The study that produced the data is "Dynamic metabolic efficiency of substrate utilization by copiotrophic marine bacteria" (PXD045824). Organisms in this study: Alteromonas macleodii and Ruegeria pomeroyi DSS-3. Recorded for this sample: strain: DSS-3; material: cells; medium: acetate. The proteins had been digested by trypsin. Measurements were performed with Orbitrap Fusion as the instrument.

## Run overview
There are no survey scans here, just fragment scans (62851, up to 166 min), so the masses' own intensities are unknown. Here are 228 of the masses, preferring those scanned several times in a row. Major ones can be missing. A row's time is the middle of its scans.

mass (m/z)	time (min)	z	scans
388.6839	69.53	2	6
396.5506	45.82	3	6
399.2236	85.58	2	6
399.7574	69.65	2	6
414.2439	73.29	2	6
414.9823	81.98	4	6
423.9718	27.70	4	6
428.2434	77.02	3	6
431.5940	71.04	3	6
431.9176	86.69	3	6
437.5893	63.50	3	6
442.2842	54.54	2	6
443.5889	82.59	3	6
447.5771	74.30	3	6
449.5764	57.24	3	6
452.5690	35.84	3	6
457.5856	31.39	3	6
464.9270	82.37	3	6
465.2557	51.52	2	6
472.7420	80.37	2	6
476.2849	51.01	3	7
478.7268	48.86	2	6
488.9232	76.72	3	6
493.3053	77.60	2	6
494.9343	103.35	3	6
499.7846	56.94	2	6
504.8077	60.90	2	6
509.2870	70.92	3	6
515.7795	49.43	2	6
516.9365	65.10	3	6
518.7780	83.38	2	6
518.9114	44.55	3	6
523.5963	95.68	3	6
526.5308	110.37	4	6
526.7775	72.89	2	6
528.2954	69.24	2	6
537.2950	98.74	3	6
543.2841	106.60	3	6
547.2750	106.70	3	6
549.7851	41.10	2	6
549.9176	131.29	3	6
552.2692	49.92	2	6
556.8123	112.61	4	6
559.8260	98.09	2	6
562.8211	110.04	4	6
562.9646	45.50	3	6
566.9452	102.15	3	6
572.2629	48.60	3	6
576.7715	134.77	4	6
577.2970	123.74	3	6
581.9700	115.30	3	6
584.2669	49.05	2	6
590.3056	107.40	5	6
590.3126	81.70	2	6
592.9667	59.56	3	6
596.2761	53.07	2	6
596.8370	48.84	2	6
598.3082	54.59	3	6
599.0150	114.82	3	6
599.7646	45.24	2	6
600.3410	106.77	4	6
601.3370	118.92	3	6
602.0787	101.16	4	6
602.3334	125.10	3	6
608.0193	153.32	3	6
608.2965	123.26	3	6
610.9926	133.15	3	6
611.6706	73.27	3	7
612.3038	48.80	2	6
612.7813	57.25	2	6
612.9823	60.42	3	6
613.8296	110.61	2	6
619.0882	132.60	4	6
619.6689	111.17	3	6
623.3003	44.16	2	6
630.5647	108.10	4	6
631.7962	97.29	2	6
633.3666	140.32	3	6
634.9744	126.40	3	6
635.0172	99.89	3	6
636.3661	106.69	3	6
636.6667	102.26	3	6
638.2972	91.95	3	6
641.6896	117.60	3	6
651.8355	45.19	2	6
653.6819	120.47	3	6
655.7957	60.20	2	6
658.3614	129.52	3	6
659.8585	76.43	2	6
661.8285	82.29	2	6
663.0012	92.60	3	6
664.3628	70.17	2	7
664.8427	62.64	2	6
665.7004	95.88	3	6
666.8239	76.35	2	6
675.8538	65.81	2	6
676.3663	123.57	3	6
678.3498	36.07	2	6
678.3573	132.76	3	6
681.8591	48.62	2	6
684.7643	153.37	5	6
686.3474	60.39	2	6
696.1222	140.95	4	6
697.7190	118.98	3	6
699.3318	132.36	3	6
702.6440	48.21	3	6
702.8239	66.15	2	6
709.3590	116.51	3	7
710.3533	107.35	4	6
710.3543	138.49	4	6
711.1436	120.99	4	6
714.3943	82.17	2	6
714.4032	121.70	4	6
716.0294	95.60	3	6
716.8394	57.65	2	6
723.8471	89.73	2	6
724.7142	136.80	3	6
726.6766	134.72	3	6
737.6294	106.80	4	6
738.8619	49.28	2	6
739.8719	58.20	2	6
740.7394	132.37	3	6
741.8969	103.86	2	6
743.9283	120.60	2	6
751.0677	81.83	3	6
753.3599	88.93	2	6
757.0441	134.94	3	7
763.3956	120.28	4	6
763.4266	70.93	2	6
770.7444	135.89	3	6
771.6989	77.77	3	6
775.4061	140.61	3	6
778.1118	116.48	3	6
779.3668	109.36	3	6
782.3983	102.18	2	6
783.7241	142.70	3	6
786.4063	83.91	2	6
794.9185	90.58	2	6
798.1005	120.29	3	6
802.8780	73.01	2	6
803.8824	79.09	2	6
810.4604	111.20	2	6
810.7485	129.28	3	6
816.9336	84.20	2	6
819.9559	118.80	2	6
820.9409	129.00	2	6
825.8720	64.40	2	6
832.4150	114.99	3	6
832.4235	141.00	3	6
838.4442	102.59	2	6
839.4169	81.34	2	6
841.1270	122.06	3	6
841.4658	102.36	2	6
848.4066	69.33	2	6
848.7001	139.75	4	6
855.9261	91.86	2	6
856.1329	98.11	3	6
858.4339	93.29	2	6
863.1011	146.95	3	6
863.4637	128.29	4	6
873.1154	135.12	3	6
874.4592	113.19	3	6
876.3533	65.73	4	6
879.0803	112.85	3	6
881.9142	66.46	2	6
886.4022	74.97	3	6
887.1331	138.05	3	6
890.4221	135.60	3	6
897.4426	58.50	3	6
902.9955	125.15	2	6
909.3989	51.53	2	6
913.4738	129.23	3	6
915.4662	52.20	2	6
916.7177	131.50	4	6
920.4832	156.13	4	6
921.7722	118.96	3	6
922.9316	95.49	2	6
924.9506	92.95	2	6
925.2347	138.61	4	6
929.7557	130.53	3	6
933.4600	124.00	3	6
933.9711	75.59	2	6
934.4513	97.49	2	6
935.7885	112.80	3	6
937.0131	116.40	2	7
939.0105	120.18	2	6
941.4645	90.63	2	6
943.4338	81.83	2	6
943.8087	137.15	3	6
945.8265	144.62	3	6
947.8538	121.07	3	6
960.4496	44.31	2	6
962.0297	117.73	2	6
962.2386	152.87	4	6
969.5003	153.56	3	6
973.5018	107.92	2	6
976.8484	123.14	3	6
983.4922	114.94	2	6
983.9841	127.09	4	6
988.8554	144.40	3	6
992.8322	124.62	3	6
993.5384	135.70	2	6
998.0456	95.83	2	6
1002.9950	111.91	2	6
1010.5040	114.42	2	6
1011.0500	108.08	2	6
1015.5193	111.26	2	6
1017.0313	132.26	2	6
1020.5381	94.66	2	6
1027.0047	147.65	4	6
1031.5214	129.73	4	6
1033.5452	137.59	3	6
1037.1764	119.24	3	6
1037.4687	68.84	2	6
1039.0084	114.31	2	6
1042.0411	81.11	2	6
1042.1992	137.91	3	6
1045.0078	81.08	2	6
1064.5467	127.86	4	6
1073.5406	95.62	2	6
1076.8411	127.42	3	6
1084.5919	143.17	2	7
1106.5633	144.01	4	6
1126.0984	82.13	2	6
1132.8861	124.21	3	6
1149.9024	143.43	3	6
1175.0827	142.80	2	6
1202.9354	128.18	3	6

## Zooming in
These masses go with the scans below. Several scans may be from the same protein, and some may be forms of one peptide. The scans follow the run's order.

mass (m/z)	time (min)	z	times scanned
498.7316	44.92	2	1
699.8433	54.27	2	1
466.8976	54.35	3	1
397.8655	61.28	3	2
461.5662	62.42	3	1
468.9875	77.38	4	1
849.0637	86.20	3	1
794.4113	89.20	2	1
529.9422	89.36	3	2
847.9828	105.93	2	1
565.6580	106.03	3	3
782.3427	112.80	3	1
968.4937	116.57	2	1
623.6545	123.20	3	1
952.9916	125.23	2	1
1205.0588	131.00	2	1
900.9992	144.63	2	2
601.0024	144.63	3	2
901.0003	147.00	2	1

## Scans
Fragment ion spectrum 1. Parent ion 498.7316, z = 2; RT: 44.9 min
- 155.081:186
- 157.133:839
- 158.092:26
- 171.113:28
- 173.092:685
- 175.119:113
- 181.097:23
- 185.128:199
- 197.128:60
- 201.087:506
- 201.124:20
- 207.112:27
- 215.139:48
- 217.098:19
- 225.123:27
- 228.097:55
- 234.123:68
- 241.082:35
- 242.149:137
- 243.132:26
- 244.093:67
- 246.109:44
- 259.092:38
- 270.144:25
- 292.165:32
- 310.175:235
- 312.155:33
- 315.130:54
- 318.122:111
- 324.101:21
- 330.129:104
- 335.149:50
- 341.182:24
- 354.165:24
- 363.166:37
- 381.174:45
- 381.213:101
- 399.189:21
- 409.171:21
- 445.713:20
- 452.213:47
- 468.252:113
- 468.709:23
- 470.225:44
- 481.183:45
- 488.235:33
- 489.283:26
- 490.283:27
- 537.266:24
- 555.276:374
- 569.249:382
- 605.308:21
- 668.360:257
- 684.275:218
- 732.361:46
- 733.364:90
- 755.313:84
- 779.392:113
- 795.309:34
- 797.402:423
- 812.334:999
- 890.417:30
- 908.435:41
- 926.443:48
Sequence: AIGADAYC(+57.02)R
Assignment confidence: almost certain, 99%
Fragment annotation:
157.133	a2
158.092	y1-NH3
171.113	internal IG
175.119	y1
185.128	b2
242.149	b3
244.093	internal GAD
315.130	internal GADA
318.122	y2-NH3
324.101	internal YC(+57.02)
335.149	y2
481.183	y3-NH3
569.249	y4
684.275	y5
755.313	y6
795.309	y7-NH3
812.334	y7
Probable co-eluting peptide: AEELSSAYK (2+), giving b2 201.087, y2 310.175, b3 330.129, y3 381.213, y5 555.276, y6 668.360, y7 797.402, y8 926.443

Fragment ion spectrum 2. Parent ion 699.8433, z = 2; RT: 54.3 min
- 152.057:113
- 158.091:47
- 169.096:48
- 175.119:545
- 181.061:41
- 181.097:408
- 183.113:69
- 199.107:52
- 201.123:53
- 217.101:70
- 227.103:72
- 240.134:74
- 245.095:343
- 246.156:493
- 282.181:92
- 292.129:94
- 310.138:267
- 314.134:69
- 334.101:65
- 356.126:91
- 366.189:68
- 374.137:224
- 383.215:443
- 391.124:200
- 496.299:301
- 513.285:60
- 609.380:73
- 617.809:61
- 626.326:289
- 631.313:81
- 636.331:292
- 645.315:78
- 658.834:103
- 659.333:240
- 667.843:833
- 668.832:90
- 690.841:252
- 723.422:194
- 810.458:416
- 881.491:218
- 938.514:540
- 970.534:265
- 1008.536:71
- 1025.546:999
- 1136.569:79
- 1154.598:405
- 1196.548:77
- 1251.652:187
Sequence: M(+15.99)PESGASNLLHAR
Assignment confidence: almost certain, 99%
Fragment annotation:
158.091	y1-NH3
175.119	y1
181.097	b2-CH4SO
199.107	internal PE-CO
217.101	a2
227.103	internal PE
245.095	b2
246.156	y2
310.138	b3-CH4SO
314.134	internal PES
356.126	b3-H2O
366.189	y3-NH3
374.137	b3
383.215	y3
496.299	y4
513.285	y10++
609.380	y5
617.809	y12-NH3++
626.326	y12++
667.843	parent-CH4SO++
690.841	parent-H2O++
723.422	y6
810.458	y7
881.491	y8
938.514	y9
1008.536	y10-NH3
1025.546	y10
1136.569	y11-H2O
1154.598	y11
1251.652	y12

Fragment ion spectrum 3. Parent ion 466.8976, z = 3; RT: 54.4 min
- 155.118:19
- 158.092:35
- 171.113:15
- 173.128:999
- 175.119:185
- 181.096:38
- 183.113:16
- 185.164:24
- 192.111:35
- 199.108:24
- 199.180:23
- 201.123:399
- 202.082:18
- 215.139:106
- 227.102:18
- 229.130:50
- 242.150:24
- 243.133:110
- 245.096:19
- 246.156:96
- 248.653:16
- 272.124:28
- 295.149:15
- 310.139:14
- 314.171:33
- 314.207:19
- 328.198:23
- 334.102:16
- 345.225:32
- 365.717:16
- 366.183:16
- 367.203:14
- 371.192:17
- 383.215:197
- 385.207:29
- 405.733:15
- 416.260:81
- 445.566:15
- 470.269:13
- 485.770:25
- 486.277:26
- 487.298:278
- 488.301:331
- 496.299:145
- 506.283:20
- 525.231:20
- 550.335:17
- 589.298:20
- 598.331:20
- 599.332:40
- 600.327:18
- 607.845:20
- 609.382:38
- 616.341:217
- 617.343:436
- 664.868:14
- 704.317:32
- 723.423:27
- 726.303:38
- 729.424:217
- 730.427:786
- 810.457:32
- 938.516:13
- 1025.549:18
Same neutral mass as scan 2, at another charge and at about the same time. The peaks in common include scan 2's y2, y3, y4, y5, y6, y7, y9 and y10.
Sequence: M(+15.99)PESGASNLLHAR
Assignment confidence: almost certain, 99%
Fragment annotation:
158.092	y1-NH3
175.119	y1
181.096	b2-CH4SO
192.111	y3++
229.130	y2-NH3
245.096	b2
246.156	y2
248.653	y4++
310.139	b3-CH4SO
383.215	y3
405.733	y7++
445.566	parent-CH4SO+++
496.299	y4
525.231	b6-CH4SO
609.382	y5
723.423	y6
726.303	b8-CH4SO
810.457	y7
938.516	y9
1025.549	y10

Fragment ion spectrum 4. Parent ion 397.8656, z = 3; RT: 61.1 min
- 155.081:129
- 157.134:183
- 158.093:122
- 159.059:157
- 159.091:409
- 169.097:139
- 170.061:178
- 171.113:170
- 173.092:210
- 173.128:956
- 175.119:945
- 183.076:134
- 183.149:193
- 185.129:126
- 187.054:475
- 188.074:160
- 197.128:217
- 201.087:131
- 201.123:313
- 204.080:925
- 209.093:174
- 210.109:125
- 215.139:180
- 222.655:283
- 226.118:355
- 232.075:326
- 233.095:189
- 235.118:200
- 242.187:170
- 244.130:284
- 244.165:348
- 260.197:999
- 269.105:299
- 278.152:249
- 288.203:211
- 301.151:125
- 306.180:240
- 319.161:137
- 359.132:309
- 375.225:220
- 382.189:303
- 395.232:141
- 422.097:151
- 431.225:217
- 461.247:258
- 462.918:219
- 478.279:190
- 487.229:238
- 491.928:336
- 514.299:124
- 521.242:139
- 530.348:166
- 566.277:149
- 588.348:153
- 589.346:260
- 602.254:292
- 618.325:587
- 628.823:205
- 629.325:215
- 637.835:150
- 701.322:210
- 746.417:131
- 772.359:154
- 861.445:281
Sequence: C(+57.02)AVDKGWDLK
Assignment confidence: almost certain, 99%
Fragment annotation:
159.091	immonium W
204.080	a2
232.075	b2
242.187	y2-H2O
260.197	y2
301.151	y5-NH3++
359.132	internal GWD
375.225	y3
431.225	y7++
487.229	internal DKGW
618.325	y5
746.417	y6
861.445	y7

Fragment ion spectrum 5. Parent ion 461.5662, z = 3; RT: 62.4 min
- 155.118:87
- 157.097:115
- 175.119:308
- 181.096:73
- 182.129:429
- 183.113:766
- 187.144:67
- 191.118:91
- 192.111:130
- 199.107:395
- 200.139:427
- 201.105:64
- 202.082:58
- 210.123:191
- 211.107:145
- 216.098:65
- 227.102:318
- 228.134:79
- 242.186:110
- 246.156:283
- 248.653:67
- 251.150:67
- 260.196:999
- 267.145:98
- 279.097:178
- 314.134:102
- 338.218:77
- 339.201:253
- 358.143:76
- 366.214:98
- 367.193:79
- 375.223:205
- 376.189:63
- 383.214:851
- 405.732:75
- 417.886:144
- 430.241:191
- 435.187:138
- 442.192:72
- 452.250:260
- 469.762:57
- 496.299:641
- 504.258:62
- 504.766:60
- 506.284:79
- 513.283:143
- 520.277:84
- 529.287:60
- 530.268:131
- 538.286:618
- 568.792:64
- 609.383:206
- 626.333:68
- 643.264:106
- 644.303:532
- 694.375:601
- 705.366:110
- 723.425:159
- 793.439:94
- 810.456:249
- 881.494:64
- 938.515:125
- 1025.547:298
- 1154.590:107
Against scan 3, this peptide measures about 15.99 Da lighter. Recurring here: scan 3's y4, y4++, y5, y6, y7, y7++, y9 and y10.
Sequence: MPESGASNLLHAR
Assignment confidence: almost certain, 99%
Fragment annotation:
175.119	y1
192.111	y3++
201.105	a2
216.098	internal SGA
246.156	y2
248.653	y4++
314.134	internal PES
358.143	b3
383.214	y3
405.732	y7++
417.886	y12+++
442.192	internal PESGA
469.762	y9++
496.299	y4
504.766	y10-NH3++
568.792	y11-H2O++
609.383	y5
723.425	y6
810.456	y7
881.494	y8
938.515	y9
1025.547	y10
1154.590	y11

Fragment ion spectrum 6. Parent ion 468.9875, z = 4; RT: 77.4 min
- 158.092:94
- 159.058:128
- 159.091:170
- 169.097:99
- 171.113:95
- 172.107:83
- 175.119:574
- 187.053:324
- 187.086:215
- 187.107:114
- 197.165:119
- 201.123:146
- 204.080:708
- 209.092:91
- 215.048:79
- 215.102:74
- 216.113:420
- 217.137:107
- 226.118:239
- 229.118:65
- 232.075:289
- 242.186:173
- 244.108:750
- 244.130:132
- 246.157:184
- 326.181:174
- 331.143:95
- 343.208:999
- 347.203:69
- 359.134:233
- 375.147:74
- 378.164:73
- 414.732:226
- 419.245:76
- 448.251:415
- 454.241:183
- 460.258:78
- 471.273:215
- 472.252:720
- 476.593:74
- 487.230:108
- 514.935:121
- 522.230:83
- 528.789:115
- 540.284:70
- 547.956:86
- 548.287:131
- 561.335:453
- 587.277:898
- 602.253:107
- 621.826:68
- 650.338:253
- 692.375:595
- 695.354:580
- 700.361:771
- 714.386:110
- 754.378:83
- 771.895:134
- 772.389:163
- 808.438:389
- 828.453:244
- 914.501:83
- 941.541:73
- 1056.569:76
Relative to scan 4, this peptide measures about 681.35 Da heavier. Recurring here: that scan's b2. Moved by the same mass, divided by the ion's charge: scan 4's y2 to 941.541 (y8 here), y3 to 1056.569 (y9 here), y7++ to 771.895 (y13++ here).
Sequence: C(+57.02)AVDKGWDLKIDEPAR
Assignment confidence: almost certain, 99%
Fragment annotation:
158.092	y1-NH3
159.091	immonium W
169.097	internal PA
171.113	internal AV
172.107	y3++
175.119	y1
187.107	internal VD-CO
201.123	internal DL-CO
204.080	a2
215.102	internal VD
229.118	internal DL
232.075	b2
242.186	internal LK
244.130	internal DK
246.157	y2
326.181	y3-NH3
331.143	b3
343.208	y3
359.134	internal GWD
414.732	y7++
454.241	y4-H2O
471.273	y8++
472.252	y4
476.593	y12+++
487.230	internal DKGW
514.935	y13+++
528.789	y9++
547.956	y14+++
548.287	y14+++ M+1
587.277	y5
621.826	y10++
650.338	y11++
700.361	y6
714.386	y12++
771.895	y13++
828.453	y7
941.541	y8
1056.569	y9
Probable co-eluting peptide: GWMITATR (2+), giving b2 244.108, y3 347.203, b3 375.147, y4 448.251, y5 561.335, y6 692.375

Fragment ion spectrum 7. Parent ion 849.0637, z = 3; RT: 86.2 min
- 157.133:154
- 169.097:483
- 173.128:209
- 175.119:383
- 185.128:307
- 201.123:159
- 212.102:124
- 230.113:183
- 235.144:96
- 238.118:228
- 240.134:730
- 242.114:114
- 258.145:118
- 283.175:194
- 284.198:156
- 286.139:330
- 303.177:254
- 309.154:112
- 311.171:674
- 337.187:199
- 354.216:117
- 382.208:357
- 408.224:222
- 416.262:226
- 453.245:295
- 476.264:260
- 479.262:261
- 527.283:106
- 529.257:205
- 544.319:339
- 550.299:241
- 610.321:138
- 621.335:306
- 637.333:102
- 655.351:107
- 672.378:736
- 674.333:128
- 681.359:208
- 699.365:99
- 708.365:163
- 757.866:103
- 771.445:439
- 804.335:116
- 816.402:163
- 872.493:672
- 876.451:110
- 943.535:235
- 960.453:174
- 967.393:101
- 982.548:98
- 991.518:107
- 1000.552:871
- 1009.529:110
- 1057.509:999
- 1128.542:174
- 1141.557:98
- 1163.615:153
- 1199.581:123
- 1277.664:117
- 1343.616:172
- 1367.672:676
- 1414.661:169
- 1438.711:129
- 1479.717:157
Sequence: ASTQSEAEYVSDGGYGATVQQLQR
Assignment confidence: almost certain, 99%
Fragment annotation:
175.119	y1
212.102	internal GAT-H2O
230.113	internal GAT
242.114	b3-H2O
303.177	y2
416.262	y3
544.319	y4
655.351	y5-NH3
672.378	y5
771.445	y6
804.335	b8
872.493	y7
943.535	y8
967.393	b9
982.548	y9-H2O
1000.552	y9
1163.615	y10
1277.664	y12
1479.717	y14
Probable co-eluting peptide: ADVIGATAPAAAPASAAPAPAAAAAPAAAPSGPGADMVAR (4+), giving b3 286.139, y4 476.264, b6 527.283, b8 699.365, y8 816.402, y10 960.453, b12 1009.529, y11 1057.509, y12 1128.542, y13 1199.581, y15 1367.672, y16 1438.711

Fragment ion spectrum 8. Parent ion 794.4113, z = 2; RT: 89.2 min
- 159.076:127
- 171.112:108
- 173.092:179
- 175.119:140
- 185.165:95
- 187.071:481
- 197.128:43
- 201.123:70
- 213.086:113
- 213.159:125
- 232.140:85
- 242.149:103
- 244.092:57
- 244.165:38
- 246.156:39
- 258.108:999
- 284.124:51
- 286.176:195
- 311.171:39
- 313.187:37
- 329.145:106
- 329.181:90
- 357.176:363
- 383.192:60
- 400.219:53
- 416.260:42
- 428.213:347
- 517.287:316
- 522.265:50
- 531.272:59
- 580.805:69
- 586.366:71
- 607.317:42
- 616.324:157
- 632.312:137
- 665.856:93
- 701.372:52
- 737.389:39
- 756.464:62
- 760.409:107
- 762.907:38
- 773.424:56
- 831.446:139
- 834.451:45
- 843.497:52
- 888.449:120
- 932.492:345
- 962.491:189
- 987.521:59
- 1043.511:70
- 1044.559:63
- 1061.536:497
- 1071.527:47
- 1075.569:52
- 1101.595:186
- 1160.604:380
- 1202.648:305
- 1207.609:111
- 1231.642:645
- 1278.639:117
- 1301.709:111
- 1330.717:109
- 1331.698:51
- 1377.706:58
Sequence: DAAVAVETAKDWVGR
Assignment confidence: almost certain, 99%
Fragment annotation:
159.076	a2
171.112	internal AV
175.119	y1
187.071	b2
232.140	y2
242.149	internal AAV
258.108	b3
313.187	internal AAVA
329.181	a4
357.176	b4
400.219	a5
428.213	b5
517.287	y4
522.265	y9-H2O++
531.272	y9++
580.805	y10++
607.317	y11-H2O++
616.324	y11++
632.312	y5
665.856	y12++
701.372	y13++
760.409	y6
831.446	y7
932.492	y8
1061.536	y9
1071.527	b11
1160.604	y10
1231.642	y11
1330.717	y12
Probable co-eluting peptide: TAIVTGSNSGIGLGIAR (2+), giving b2 173.092, y2 246.156, b3 286.176, y4 416.260, y6 586.366, y12 1101.595, y13 1202.648, y14 1301.709

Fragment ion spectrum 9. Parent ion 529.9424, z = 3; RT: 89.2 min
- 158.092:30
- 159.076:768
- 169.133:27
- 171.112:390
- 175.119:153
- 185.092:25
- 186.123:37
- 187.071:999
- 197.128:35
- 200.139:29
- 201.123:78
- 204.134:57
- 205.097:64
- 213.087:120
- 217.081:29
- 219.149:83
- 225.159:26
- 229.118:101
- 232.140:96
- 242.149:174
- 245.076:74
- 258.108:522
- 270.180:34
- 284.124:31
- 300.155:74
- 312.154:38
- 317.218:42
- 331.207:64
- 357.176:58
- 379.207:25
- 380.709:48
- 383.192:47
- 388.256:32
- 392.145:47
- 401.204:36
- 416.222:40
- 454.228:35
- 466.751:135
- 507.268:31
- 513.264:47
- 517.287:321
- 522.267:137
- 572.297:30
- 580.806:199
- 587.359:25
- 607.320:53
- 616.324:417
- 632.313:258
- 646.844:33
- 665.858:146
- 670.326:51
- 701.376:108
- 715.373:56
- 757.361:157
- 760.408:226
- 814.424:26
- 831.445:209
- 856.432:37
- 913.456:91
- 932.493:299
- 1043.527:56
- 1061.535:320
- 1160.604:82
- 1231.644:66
Same neutral mass as scan 8, in a different charge state and at about the same time. Recurring here: that scan's y8, y9, y10, y10++, y11, y11++, y12++ and y13++.
Sequence: DAAVAVETAKDWVGR
Assignment confidence: almost certain, 99%
Fragment annotation:
158.092	y1-NH3
159.076	a2
171.112	internal AV
175.119	y1
187.071	b2
200.139	internal AK
201.123	internal VE-CO
229.118	internal VE
232.140	y2
242.149	internal AAV
258.108	b3
270.180	internal VAV
300.155	internal AVE
331.207	y3
357.176	b4
380.709	y6++
401.204	internal AVET
416.222	y7++
466.751	y8++
517.287	y4
522.267	y9-H2O++
572.297	y10-NH3++
580.806	y10++
607.320	y11-H2O++
616.324	y11++
632.313	y5
665.858	y12++
670.326	b13-NH3++
701.376	y13++
760.408	y6
814.424	y7-NH3
831.445	y7
932.493	y8
1043.527	y9-H2O
1061.535	y9
1160.604	y10
1231.644	y11

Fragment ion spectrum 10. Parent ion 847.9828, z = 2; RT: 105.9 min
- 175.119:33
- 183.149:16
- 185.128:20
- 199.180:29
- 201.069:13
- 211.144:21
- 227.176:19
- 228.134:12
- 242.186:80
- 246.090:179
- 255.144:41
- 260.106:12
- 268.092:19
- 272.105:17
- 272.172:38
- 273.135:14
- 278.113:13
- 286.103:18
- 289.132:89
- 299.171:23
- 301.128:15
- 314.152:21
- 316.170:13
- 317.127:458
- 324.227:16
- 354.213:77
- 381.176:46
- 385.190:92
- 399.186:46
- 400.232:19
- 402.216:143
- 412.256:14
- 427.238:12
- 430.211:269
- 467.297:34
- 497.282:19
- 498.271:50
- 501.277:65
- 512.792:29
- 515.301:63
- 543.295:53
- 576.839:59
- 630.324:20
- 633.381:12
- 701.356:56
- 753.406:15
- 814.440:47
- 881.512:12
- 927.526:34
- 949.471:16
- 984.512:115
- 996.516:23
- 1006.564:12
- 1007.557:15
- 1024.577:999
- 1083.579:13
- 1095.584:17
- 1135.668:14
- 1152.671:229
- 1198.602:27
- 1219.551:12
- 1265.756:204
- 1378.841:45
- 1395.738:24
Sequence: GGMAILKPLLAETGAPR
Assignment confidence: almost certain, 99%
Fragment annotation:
175.119	y1
183.149	internal PL-CO
185.128	internal AI
199.180	internal IL-CO
211.144	internal PL
227.176	internal IL
242.186	internal LK
246.090	b3
255.144	y2-NH3
260.106	internal GMA
272.172	y2
289.132	a4
316.170	internal MAI
317.127	b4
324.227	internal PLL
400.232	y4
402.216	a5
430.211	b5
501.277	y5
512.792	y10++
515.301	a6
543.295	b6
576.839	y11++
630.324	y6
633.381	y12++
701.356	y7
814.440	y8
927.526	y9
1006.564	y10-H2O
1007.557	y10-NH3
1024.577	y10
1152.671	y11
1265.756	y12
1378.841	y13

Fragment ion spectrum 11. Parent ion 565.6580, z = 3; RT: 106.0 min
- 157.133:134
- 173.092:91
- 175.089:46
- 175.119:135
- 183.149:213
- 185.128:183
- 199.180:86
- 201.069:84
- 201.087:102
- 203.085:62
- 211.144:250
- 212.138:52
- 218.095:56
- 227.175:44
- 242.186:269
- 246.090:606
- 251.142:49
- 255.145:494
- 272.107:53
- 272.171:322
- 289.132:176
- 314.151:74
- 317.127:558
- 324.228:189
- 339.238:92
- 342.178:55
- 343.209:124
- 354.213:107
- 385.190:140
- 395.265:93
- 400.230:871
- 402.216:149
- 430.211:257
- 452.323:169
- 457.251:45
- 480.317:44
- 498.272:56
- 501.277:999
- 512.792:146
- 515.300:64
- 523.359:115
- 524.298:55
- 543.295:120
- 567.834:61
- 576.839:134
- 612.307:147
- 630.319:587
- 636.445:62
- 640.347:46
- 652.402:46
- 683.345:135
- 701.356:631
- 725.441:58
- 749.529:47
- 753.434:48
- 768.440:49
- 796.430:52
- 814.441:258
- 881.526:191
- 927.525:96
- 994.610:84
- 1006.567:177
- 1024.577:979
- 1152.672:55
The same neutral mass as scan 10, at another charge and at about the same time. The peaks in common include scan 10's y6, y7, y8, y9, y10, y10++, y11 and y11++.
Sequence: GGMAILKPLLAETGAPR
Assignment confidence: almost certain, 99%
Fragment annotation:
157.133	internal AI-CO
173.092	internal AE-CO
175.089	internal MA-CO
175.119	y1
183.149	internal PL-CO
185.128	internal AI
199.180	internal IL-CO
201.087	internal AE
203.085	internal MA
211.144	internal PL
218.095	a3
227.175	internal IL
242.186	internal LK
246.090	b3
251.142	y5++
255.145	y2-NH3
272.171	y2
289.132	a4
317.127	b4
324.228	internal PLL
339.238	internal LKP
342.178	y7-H2O++
343.209	y3
395.265	internal PLLA
400.230	y4
402.216	a5
430.211	b5
452.323	internal ILKP
501.277	y5
512.792	y10++
515.300	a6
543.295	b6
567.834	y11-H2O++
576.839	y11++
612.307	y6-H2O
630.319	y6
683.345	y7-H2O
701.356	y7
725.441	y14++
768.440	b8
796.430	y8-H2O
814.441	y8
881.526	b9
927.525	y9
994.610	b10
1006.567	y10-H2O
1024.577	y10
1152.672	y11

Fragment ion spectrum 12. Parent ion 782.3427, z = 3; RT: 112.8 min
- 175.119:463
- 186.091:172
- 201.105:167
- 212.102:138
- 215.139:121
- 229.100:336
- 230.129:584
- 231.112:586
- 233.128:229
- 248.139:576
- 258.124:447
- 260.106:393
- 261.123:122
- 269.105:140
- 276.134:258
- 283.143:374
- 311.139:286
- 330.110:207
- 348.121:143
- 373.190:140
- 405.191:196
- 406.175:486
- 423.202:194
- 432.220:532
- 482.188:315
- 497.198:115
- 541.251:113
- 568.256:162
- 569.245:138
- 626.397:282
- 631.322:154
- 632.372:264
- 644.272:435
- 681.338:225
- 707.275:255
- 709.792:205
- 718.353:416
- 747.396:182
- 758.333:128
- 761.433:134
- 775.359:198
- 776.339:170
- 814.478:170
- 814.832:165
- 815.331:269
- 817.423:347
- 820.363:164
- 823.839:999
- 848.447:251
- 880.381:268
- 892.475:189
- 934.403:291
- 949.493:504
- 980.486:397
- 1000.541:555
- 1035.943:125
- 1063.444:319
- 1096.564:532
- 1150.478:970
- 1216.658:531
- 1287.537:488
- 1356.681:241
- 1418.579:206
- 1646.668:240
Sequence: QFFYLPMMHSENLC(+57.02)DQER
Assignment confidence: almost certain, 99%
Fragment annotation:
175.119	y1
201.105	internal PM-CO
229.100	internal PM
248.139	a2
258.124	b2-H2O
269.105	internal MH
276.134	b2
283.143	internal FY-CO
311.139	internal FY
405.191	b3-H2O
406.175	b3-NH3
423.202	b3
432.220	y3
497.198	internal PMMH
568.256	b4-H2O
644.272	y10++
681.338	b5-H2O
707.275	y5
709.792	y11++
776.339	parent-H2O+++
814.832	y13-H2O++
815.331	y13-NH3++
820.363	y6
823.839	y13++
880.381	y14++
934.403	y7
1063.444	y8
1150.478	y9
1287.537	y10
1418.579	y11
1646.668	y13

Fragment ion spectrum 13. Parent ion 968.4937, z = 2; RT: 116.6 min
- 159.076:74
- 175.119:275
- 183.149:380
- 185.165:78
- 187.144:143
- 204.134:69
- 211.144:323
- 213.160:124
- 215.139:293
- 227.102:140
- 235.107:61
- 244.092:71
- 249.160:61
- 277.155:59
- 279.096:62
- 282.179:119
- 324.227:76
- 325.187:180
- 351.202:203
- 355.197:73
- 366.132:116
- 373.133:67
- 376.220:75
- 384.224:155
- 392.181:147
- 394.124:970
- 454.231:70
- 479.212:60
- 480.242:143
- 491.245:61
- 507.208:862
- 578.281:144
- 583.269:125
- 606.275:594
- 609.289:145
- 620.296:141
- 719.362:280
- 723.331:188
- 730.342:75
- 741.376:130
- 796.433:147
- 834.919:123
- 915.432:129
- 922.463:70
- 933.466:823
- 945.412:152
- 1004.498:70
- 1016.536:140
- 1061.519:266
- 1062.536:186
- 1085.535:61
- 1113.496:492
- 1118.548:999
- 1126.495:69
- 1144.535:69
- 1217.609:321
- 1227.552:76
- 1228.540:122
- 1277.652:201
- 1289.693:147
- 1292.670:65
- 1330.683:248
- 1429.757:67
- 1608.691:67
Sequence: DDYIVLVGGAPLNEEFGK
Assignment confidence: highly likely, 90%
Fragment annotation:
183.149	internal PL-CO
185.165	internal IV-CO
204.134	y2
211.144	internal PL
213.160	internal IV
244.092	internal NE
249.160	internal YI-CO
277.155	internal YI
279.096	internal DY
282.179	internal APL
325.187	internal PLN
351.202	y3
366.132	a3
373.133	internal NEE
376.220	internal YIV
392.181	internal DYI
394.124	b3
454.231	internal PLNE
479.212	a4
480.242	y4
491.245	internal DYIV
507.208	b4
578.281	a5
583.269	internal PLNEE
606.275	b5
609.289	y5
719.362	b6
723.331	y6
730.342	internal PLNEEF
933.466	y8
1004.498	y9
1061.519	y10
1118.548	y11
1217.609	y12
1330.683	y13
1429.757	y14

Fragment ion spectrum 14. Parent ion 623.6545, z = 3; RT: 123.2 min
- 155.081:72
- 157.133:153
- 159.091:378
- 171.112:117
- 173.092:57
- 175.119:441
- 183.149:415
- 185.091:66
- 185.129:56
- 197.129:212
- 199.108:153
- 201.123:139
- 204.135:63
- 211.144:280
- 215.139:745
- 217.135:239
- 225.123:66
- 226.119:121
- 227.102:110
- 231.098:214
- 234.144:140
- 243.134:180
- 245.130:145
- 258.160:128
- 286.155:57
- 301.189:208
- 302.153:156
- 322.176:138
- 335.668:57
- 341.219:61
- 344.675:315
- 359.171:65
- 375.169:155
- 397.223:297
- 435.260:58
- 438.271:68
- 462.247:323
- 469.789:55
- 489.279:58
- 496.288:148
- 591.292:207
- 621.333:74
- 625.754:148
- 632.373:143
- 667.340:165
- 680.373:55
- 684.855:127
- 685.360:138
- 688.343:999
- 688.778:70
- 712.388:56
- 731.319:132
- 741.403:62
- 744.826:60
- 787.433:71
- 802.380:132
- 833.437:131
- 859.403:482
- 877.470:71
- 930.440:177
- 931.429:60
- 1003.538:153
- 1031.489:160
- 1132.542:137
Sequence: no reliable match
Some peaks fit a peptide that may have been co-isolated: ELPLWVTTAGNPETWR (3+), giving y1 175.119, b2 243.134, y3 462.247, y4 591.292, y5 688.343, y6 802.380, y7 859.403, y8 930.440, y9 1031.489, y10 1132.542

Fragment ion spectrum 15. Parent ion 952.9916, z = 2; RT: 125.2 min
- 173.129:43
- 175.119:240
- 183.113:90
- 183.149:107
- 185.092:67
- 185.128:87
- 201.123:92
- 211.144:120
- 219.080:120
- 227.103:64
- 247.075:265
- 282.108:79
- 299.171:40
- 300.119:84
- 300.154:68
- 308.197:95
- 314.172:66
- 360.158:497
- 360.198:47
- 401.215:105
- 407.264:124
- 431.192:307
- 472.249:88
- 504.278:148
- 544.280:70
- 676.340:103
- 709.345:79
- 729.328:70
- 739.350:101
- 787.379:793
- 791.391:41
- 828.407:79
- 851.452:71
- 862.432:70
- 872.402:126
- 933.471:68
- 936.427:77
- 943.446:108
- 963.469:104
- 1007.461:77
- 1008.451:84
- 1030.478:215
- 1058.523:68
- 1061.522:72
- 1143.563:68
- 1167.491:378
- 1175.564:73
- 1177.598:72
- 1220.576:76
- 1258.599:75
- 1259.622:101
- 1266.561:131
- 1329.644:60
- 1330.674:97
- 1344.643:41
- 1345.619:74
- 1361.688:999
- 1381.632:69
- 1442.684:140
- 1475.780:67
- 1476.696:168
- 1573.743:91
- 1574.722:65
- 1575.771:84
Sequence: DMLALPSTITATADSLER
Assignment confidence: highly likely, 90%
Fragment annotation:
175.119	y1
219.080	a2
247.075	b2
360.158	b3
431.192	b4
504.278	y4
544.280	b5
791.391	y7
862.432	y8
963.469	y9
1177.598	y11
1361.688	y13
Probable co-eluting peptide: LSEPPLVC(+57.02)AMEGFAPER (2+), giving b2 201.123, y3 401.215, y4 472.249, y6 676.340, y8 936.427, y9 1007.461, y10 1167.491, y11 1266.561, y13 1476.696, y14 1573.743

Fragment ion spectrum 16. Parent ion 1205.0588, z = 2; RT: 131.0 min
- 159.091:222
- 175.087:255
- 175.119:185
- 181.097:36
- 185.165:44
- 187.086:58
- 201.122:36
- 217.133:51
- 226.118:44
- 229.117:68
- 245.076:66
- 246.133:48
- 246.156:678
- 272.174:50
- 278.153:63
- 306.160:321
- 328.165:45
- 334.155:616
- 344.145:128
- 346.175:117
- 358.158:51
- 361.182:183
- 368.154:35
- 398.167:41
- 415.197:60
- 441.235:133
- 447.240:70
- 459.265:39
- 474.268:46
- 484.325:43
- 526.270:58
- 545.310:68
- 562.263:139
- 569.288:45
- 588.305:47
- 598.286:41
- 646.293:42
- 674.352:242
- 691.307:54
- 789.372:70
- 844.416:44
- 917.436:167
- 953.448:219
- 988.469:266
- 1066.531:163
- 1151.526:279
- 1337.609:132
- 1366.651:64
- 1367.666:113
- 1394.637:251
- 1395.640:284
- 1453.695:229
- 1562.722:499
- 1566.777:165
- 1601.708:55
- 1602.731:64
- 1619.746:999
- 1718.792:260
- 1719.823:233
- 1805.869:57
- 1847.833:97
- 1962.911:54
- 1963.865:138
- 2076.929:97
Sequence: FWLDEVGPAGWYAQDEALDAR
Assignment confidence: almost certain, 99%
Fragment annotation:
159.091	immonium W
175.119	y1
201.122	internal LD-CO
226.118	internal GPA
229.117	internal LD
245.076	internal DE
246.156	y2
306.160	a2
334.155	b2
344.145	internal DEV
358.158	internal LDE
361.182	y3
415.197	internal WLD
447.240	b3
474.268	y4
545.310	y5
562.263	b4
674.352	y6
691.307	b5
789.372	y7
917.436	y8
988.469	y9
1151.526	y10
1337.609	y11
1394.637	y12
1395.640	y12 M+1
1562.722	y14
1602.731	b14-H2O
1619.746	y15
1718.792	y16
1847.833	y17

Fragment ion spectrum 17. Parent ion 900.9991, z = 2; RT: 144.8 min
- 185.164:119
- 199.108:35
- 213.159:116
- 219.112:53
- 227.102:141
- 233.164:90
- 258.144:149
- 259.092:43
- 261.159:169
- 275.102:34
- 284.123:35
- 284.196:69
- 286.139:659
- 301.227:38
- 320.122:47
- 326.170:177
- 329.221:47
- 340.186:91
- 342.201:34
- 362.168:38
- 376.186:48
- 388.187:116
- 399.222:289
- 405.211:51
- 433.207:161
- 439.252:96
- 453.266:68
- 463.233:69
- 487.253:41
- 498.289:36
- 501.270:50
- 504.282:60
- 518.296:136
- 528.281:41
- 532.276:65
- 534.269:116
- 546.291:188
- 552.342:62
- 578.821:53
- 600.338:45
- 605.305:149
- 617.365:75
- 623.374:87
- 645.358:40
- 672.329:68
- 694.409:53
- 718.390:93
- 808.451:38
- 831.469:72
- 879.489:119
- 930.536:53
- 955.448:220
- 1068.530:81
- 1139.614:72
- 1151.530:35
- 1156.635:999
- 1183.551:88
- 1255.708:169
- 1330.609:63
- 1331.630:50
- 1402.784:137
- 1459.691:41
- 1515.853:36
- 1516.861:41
Sequence: DGILFVPEVLLAANAMK
Assignment confidence: almost certain, 99%
Fragment annotation:
185.164	internal VL-CO
199.108	internal PE-CO
213.159	internal VL
227.102	internal PE
233.164	internal LF-CO
258.144	a3
261.159	internal LF
284.196	internal GIL
286.139	b3
326.170	internal VPE
342.201	internal EVL
399.222	b4
439.252	internal PEVL
463.233	y4
518.296	a5
528.281	b5-H2O
534.269	y5
546.291	b5
578.821	y11++
605.305	y6
617.365	a6
623.374	internal PEVLLA
645.358	b6
718.390	y7
831.469	y8
930.536	y9
1139.614	y11-NH3
1156.635	y11
1255.708	y12
1402.784	y13
1515.853	y14
1516.861	y14 M+1

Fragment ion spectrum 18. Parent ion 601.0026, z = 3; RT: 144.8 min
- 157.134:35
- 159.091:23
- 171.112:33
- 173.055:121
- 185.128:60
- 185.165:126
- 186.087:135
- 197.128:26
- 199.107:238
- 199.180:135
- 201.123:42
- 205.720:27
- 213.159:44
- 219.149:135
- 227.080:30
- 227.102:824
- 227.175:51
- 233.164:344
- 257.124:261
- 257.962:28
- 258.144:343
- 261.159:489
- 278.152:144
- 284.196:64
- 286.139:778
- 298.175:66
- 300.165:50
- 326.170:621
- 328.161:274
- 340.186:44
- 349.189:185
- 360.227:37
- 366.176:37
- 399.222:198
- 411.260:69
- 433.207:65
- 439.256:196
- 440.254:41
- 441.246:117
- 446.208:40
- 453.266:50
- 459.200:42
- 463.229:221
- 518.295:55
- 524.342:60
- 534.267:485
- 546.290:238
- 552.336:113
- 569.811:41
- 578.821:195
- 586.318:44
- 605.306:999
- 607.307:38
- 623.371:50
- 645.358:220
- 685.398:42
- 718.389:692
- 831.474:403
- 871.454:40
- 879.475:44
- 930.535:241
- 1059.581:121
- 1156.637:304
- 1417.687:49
Same neutral mass as scan 17, at another charge and at about the same time. Recurring here: scan 17's y4, y5, y6, y7, y8, y9, y11 and y11++.
Sequence: DGILFVPEVLLAANAMK
Assignment confidence: almost certain, 99%
Fragment annotation:
157.134	internal LA-CO
171.112	internal GI
173.055	b2
185.128	internal LA
185.165	internal VL-CO
186.087	internal AN
197.128	internal VP
199.107	internal PE-CO
199.180	internal IL-CO
213.159	internal VL
227.102	internal PE
227.175	internal IL
233.164	internal LF-CO
257.124	internal AAN
258.144	a3
261.159	internal LF
278.152	y2
284.196	internal GIL
286.139	b3
326.170	internal VPE
328.161	internal AANA
349.189	y3
360.227	internal LFV
399.222	b4
439.256	internal PEVL
446.208	y4-NH3
463.229	y4
518.295	a5
534.267	y5
546.290	b5
552.336	internal PEVLL
569.811	y11-H2O++
578.821	y11++
605.306	y6
623.371	internal PEVLLA
645.358	b6
718.389	y7
831.474	y8
871.454	b8
930.535	y9
1059.581	y10
1156.637	y11

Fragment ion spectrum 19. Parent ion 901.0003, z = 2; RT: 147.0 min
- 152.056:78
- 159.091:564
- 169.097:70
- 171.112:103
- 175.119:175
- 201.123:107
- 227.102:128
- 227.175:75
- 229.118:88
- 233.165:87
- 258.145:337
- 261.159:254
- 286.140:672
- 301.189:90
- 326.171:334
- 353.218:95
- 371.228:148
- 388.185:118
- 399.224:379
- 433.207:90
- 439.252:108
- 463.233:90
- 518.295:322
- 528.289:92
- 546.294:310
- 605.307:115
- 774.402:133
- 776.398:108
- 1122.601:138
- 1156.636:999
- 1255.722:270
The same neutral mass as scan 18, at another charge, but 2 min later. Shared peaks include scan 18's b3, b4, b5, y4, y6 and y11.
Sequence: DGILFVPEVLLAANAMK
Assignment confidence: highly likely, 90%
Fragment annotation:
171.112	internal GI
201.123	internal EV-CO
227.102	internal PE
227.175	internal IL
229.118	internal EV
233.165	internal LF-CO
258.145	a3
261.159	internal LF
286.140	b3
326.171	internal VPE
371.228	a4
399.224	b4
439.252	internal PEVL
463.233	y4
518.295	a5
546.294	b5
605.307	y6
1156.636	y11

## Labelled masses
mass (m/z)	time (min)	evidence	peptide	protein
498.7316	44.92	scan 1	AIGADAYC(+57.02)R	Corrinoid methyltransferase protein, putative (Q5LRG8)
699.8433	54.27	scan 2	M(+15.99)PESGASNLLHAR	DUF924 domain-containing protein (Q5LRA5)
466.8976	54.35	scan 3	M(+15.99)PESGASNLLHAR	DUF924 domain-containing protein (Q5LRA5)
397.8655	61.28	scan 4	C(+57.02)AVDKGWDLK	DUF924 domain-containing protein (Q5LRA5)
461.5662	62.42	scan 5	MPESGASNLLHAR	DUF924 domain-containing protein (Q5LRA5)
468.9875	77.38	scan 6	C(+57.02)AVDKGWDLKIDEPAR	DUF924 domain-containing protein (Q5LRA5)
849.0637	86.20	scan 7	ASTQSEAEYVSDGGYGATVQQLQR	DUF924 domain-containing protein (Q5LRA5)
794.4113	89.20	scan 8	DAAVAVETAKDWVGR	Corrinoid methyltransferase protein, putative (Q5LRG8)
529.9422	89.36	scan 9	DAAVAVETAKDWVGR	Corrinoid methyltransferase protein, putative (Q5LRG8)
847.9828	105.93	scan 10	GGMAILKPLLAETGAPR	Corrinoid methyltransferase protein, putative (Q5LRG8)
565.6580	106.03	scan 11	GGMAILKPLLAETGAPR	Corrinoid methyltransferase protein, putative (Q5LRG8)
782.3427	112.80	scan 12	QFFYLPMMHSENLC(+57.02)DQER	DUF924 domain-containing protein (Q5LRA5)
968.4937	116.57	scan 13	DDYIVLVGGAPLNEEFGK	Corrinoid methyltransferase protein, putative (Q5LRG8)
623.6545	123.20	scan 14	unlabelled	-
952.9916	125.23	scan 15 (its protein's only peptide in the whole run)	DMLALPSTITATADSLER	Transcriptional regulator, MarR family (Q5LUY3) (rests on one peptide)
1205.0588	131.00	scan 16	FWLDEVGPAGWYAQDEALDAR	DUF924 domain-containing protein (Q5LRA5)
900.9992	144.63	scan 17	DGILFVPEVLLAANAMK	Corrinoid methyltransferase protein, putative (Q5LRG8)
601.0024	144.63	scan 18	DGILFVPEVLLAANAMK	Corrinoid methyltransferase protein, putative (Q5LRG8)
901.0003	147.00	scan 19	DGILFVPEVLLAANAMK	Corrinoid methyltransferase protein, putative (Q5LRG8)

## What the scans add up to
- Scans 1, 8, 9, 10, 11, 13, 17, 18 and 19: 5 peptides of Corrinoid methyltransferase protein, putative (SPO2160, Q5LRG8). These scans cover residues 68-101 and 184-225 of its 232 residues.
- Scans 2, 3, 4, 5, 6, 7, 12 and 16: 6 peptides of DUF924 domain-containing protein (SPO2224, Q5LRA5). These scans cover residues 10-30, 91-124, 133-145 and 167-190 of its 193 residues.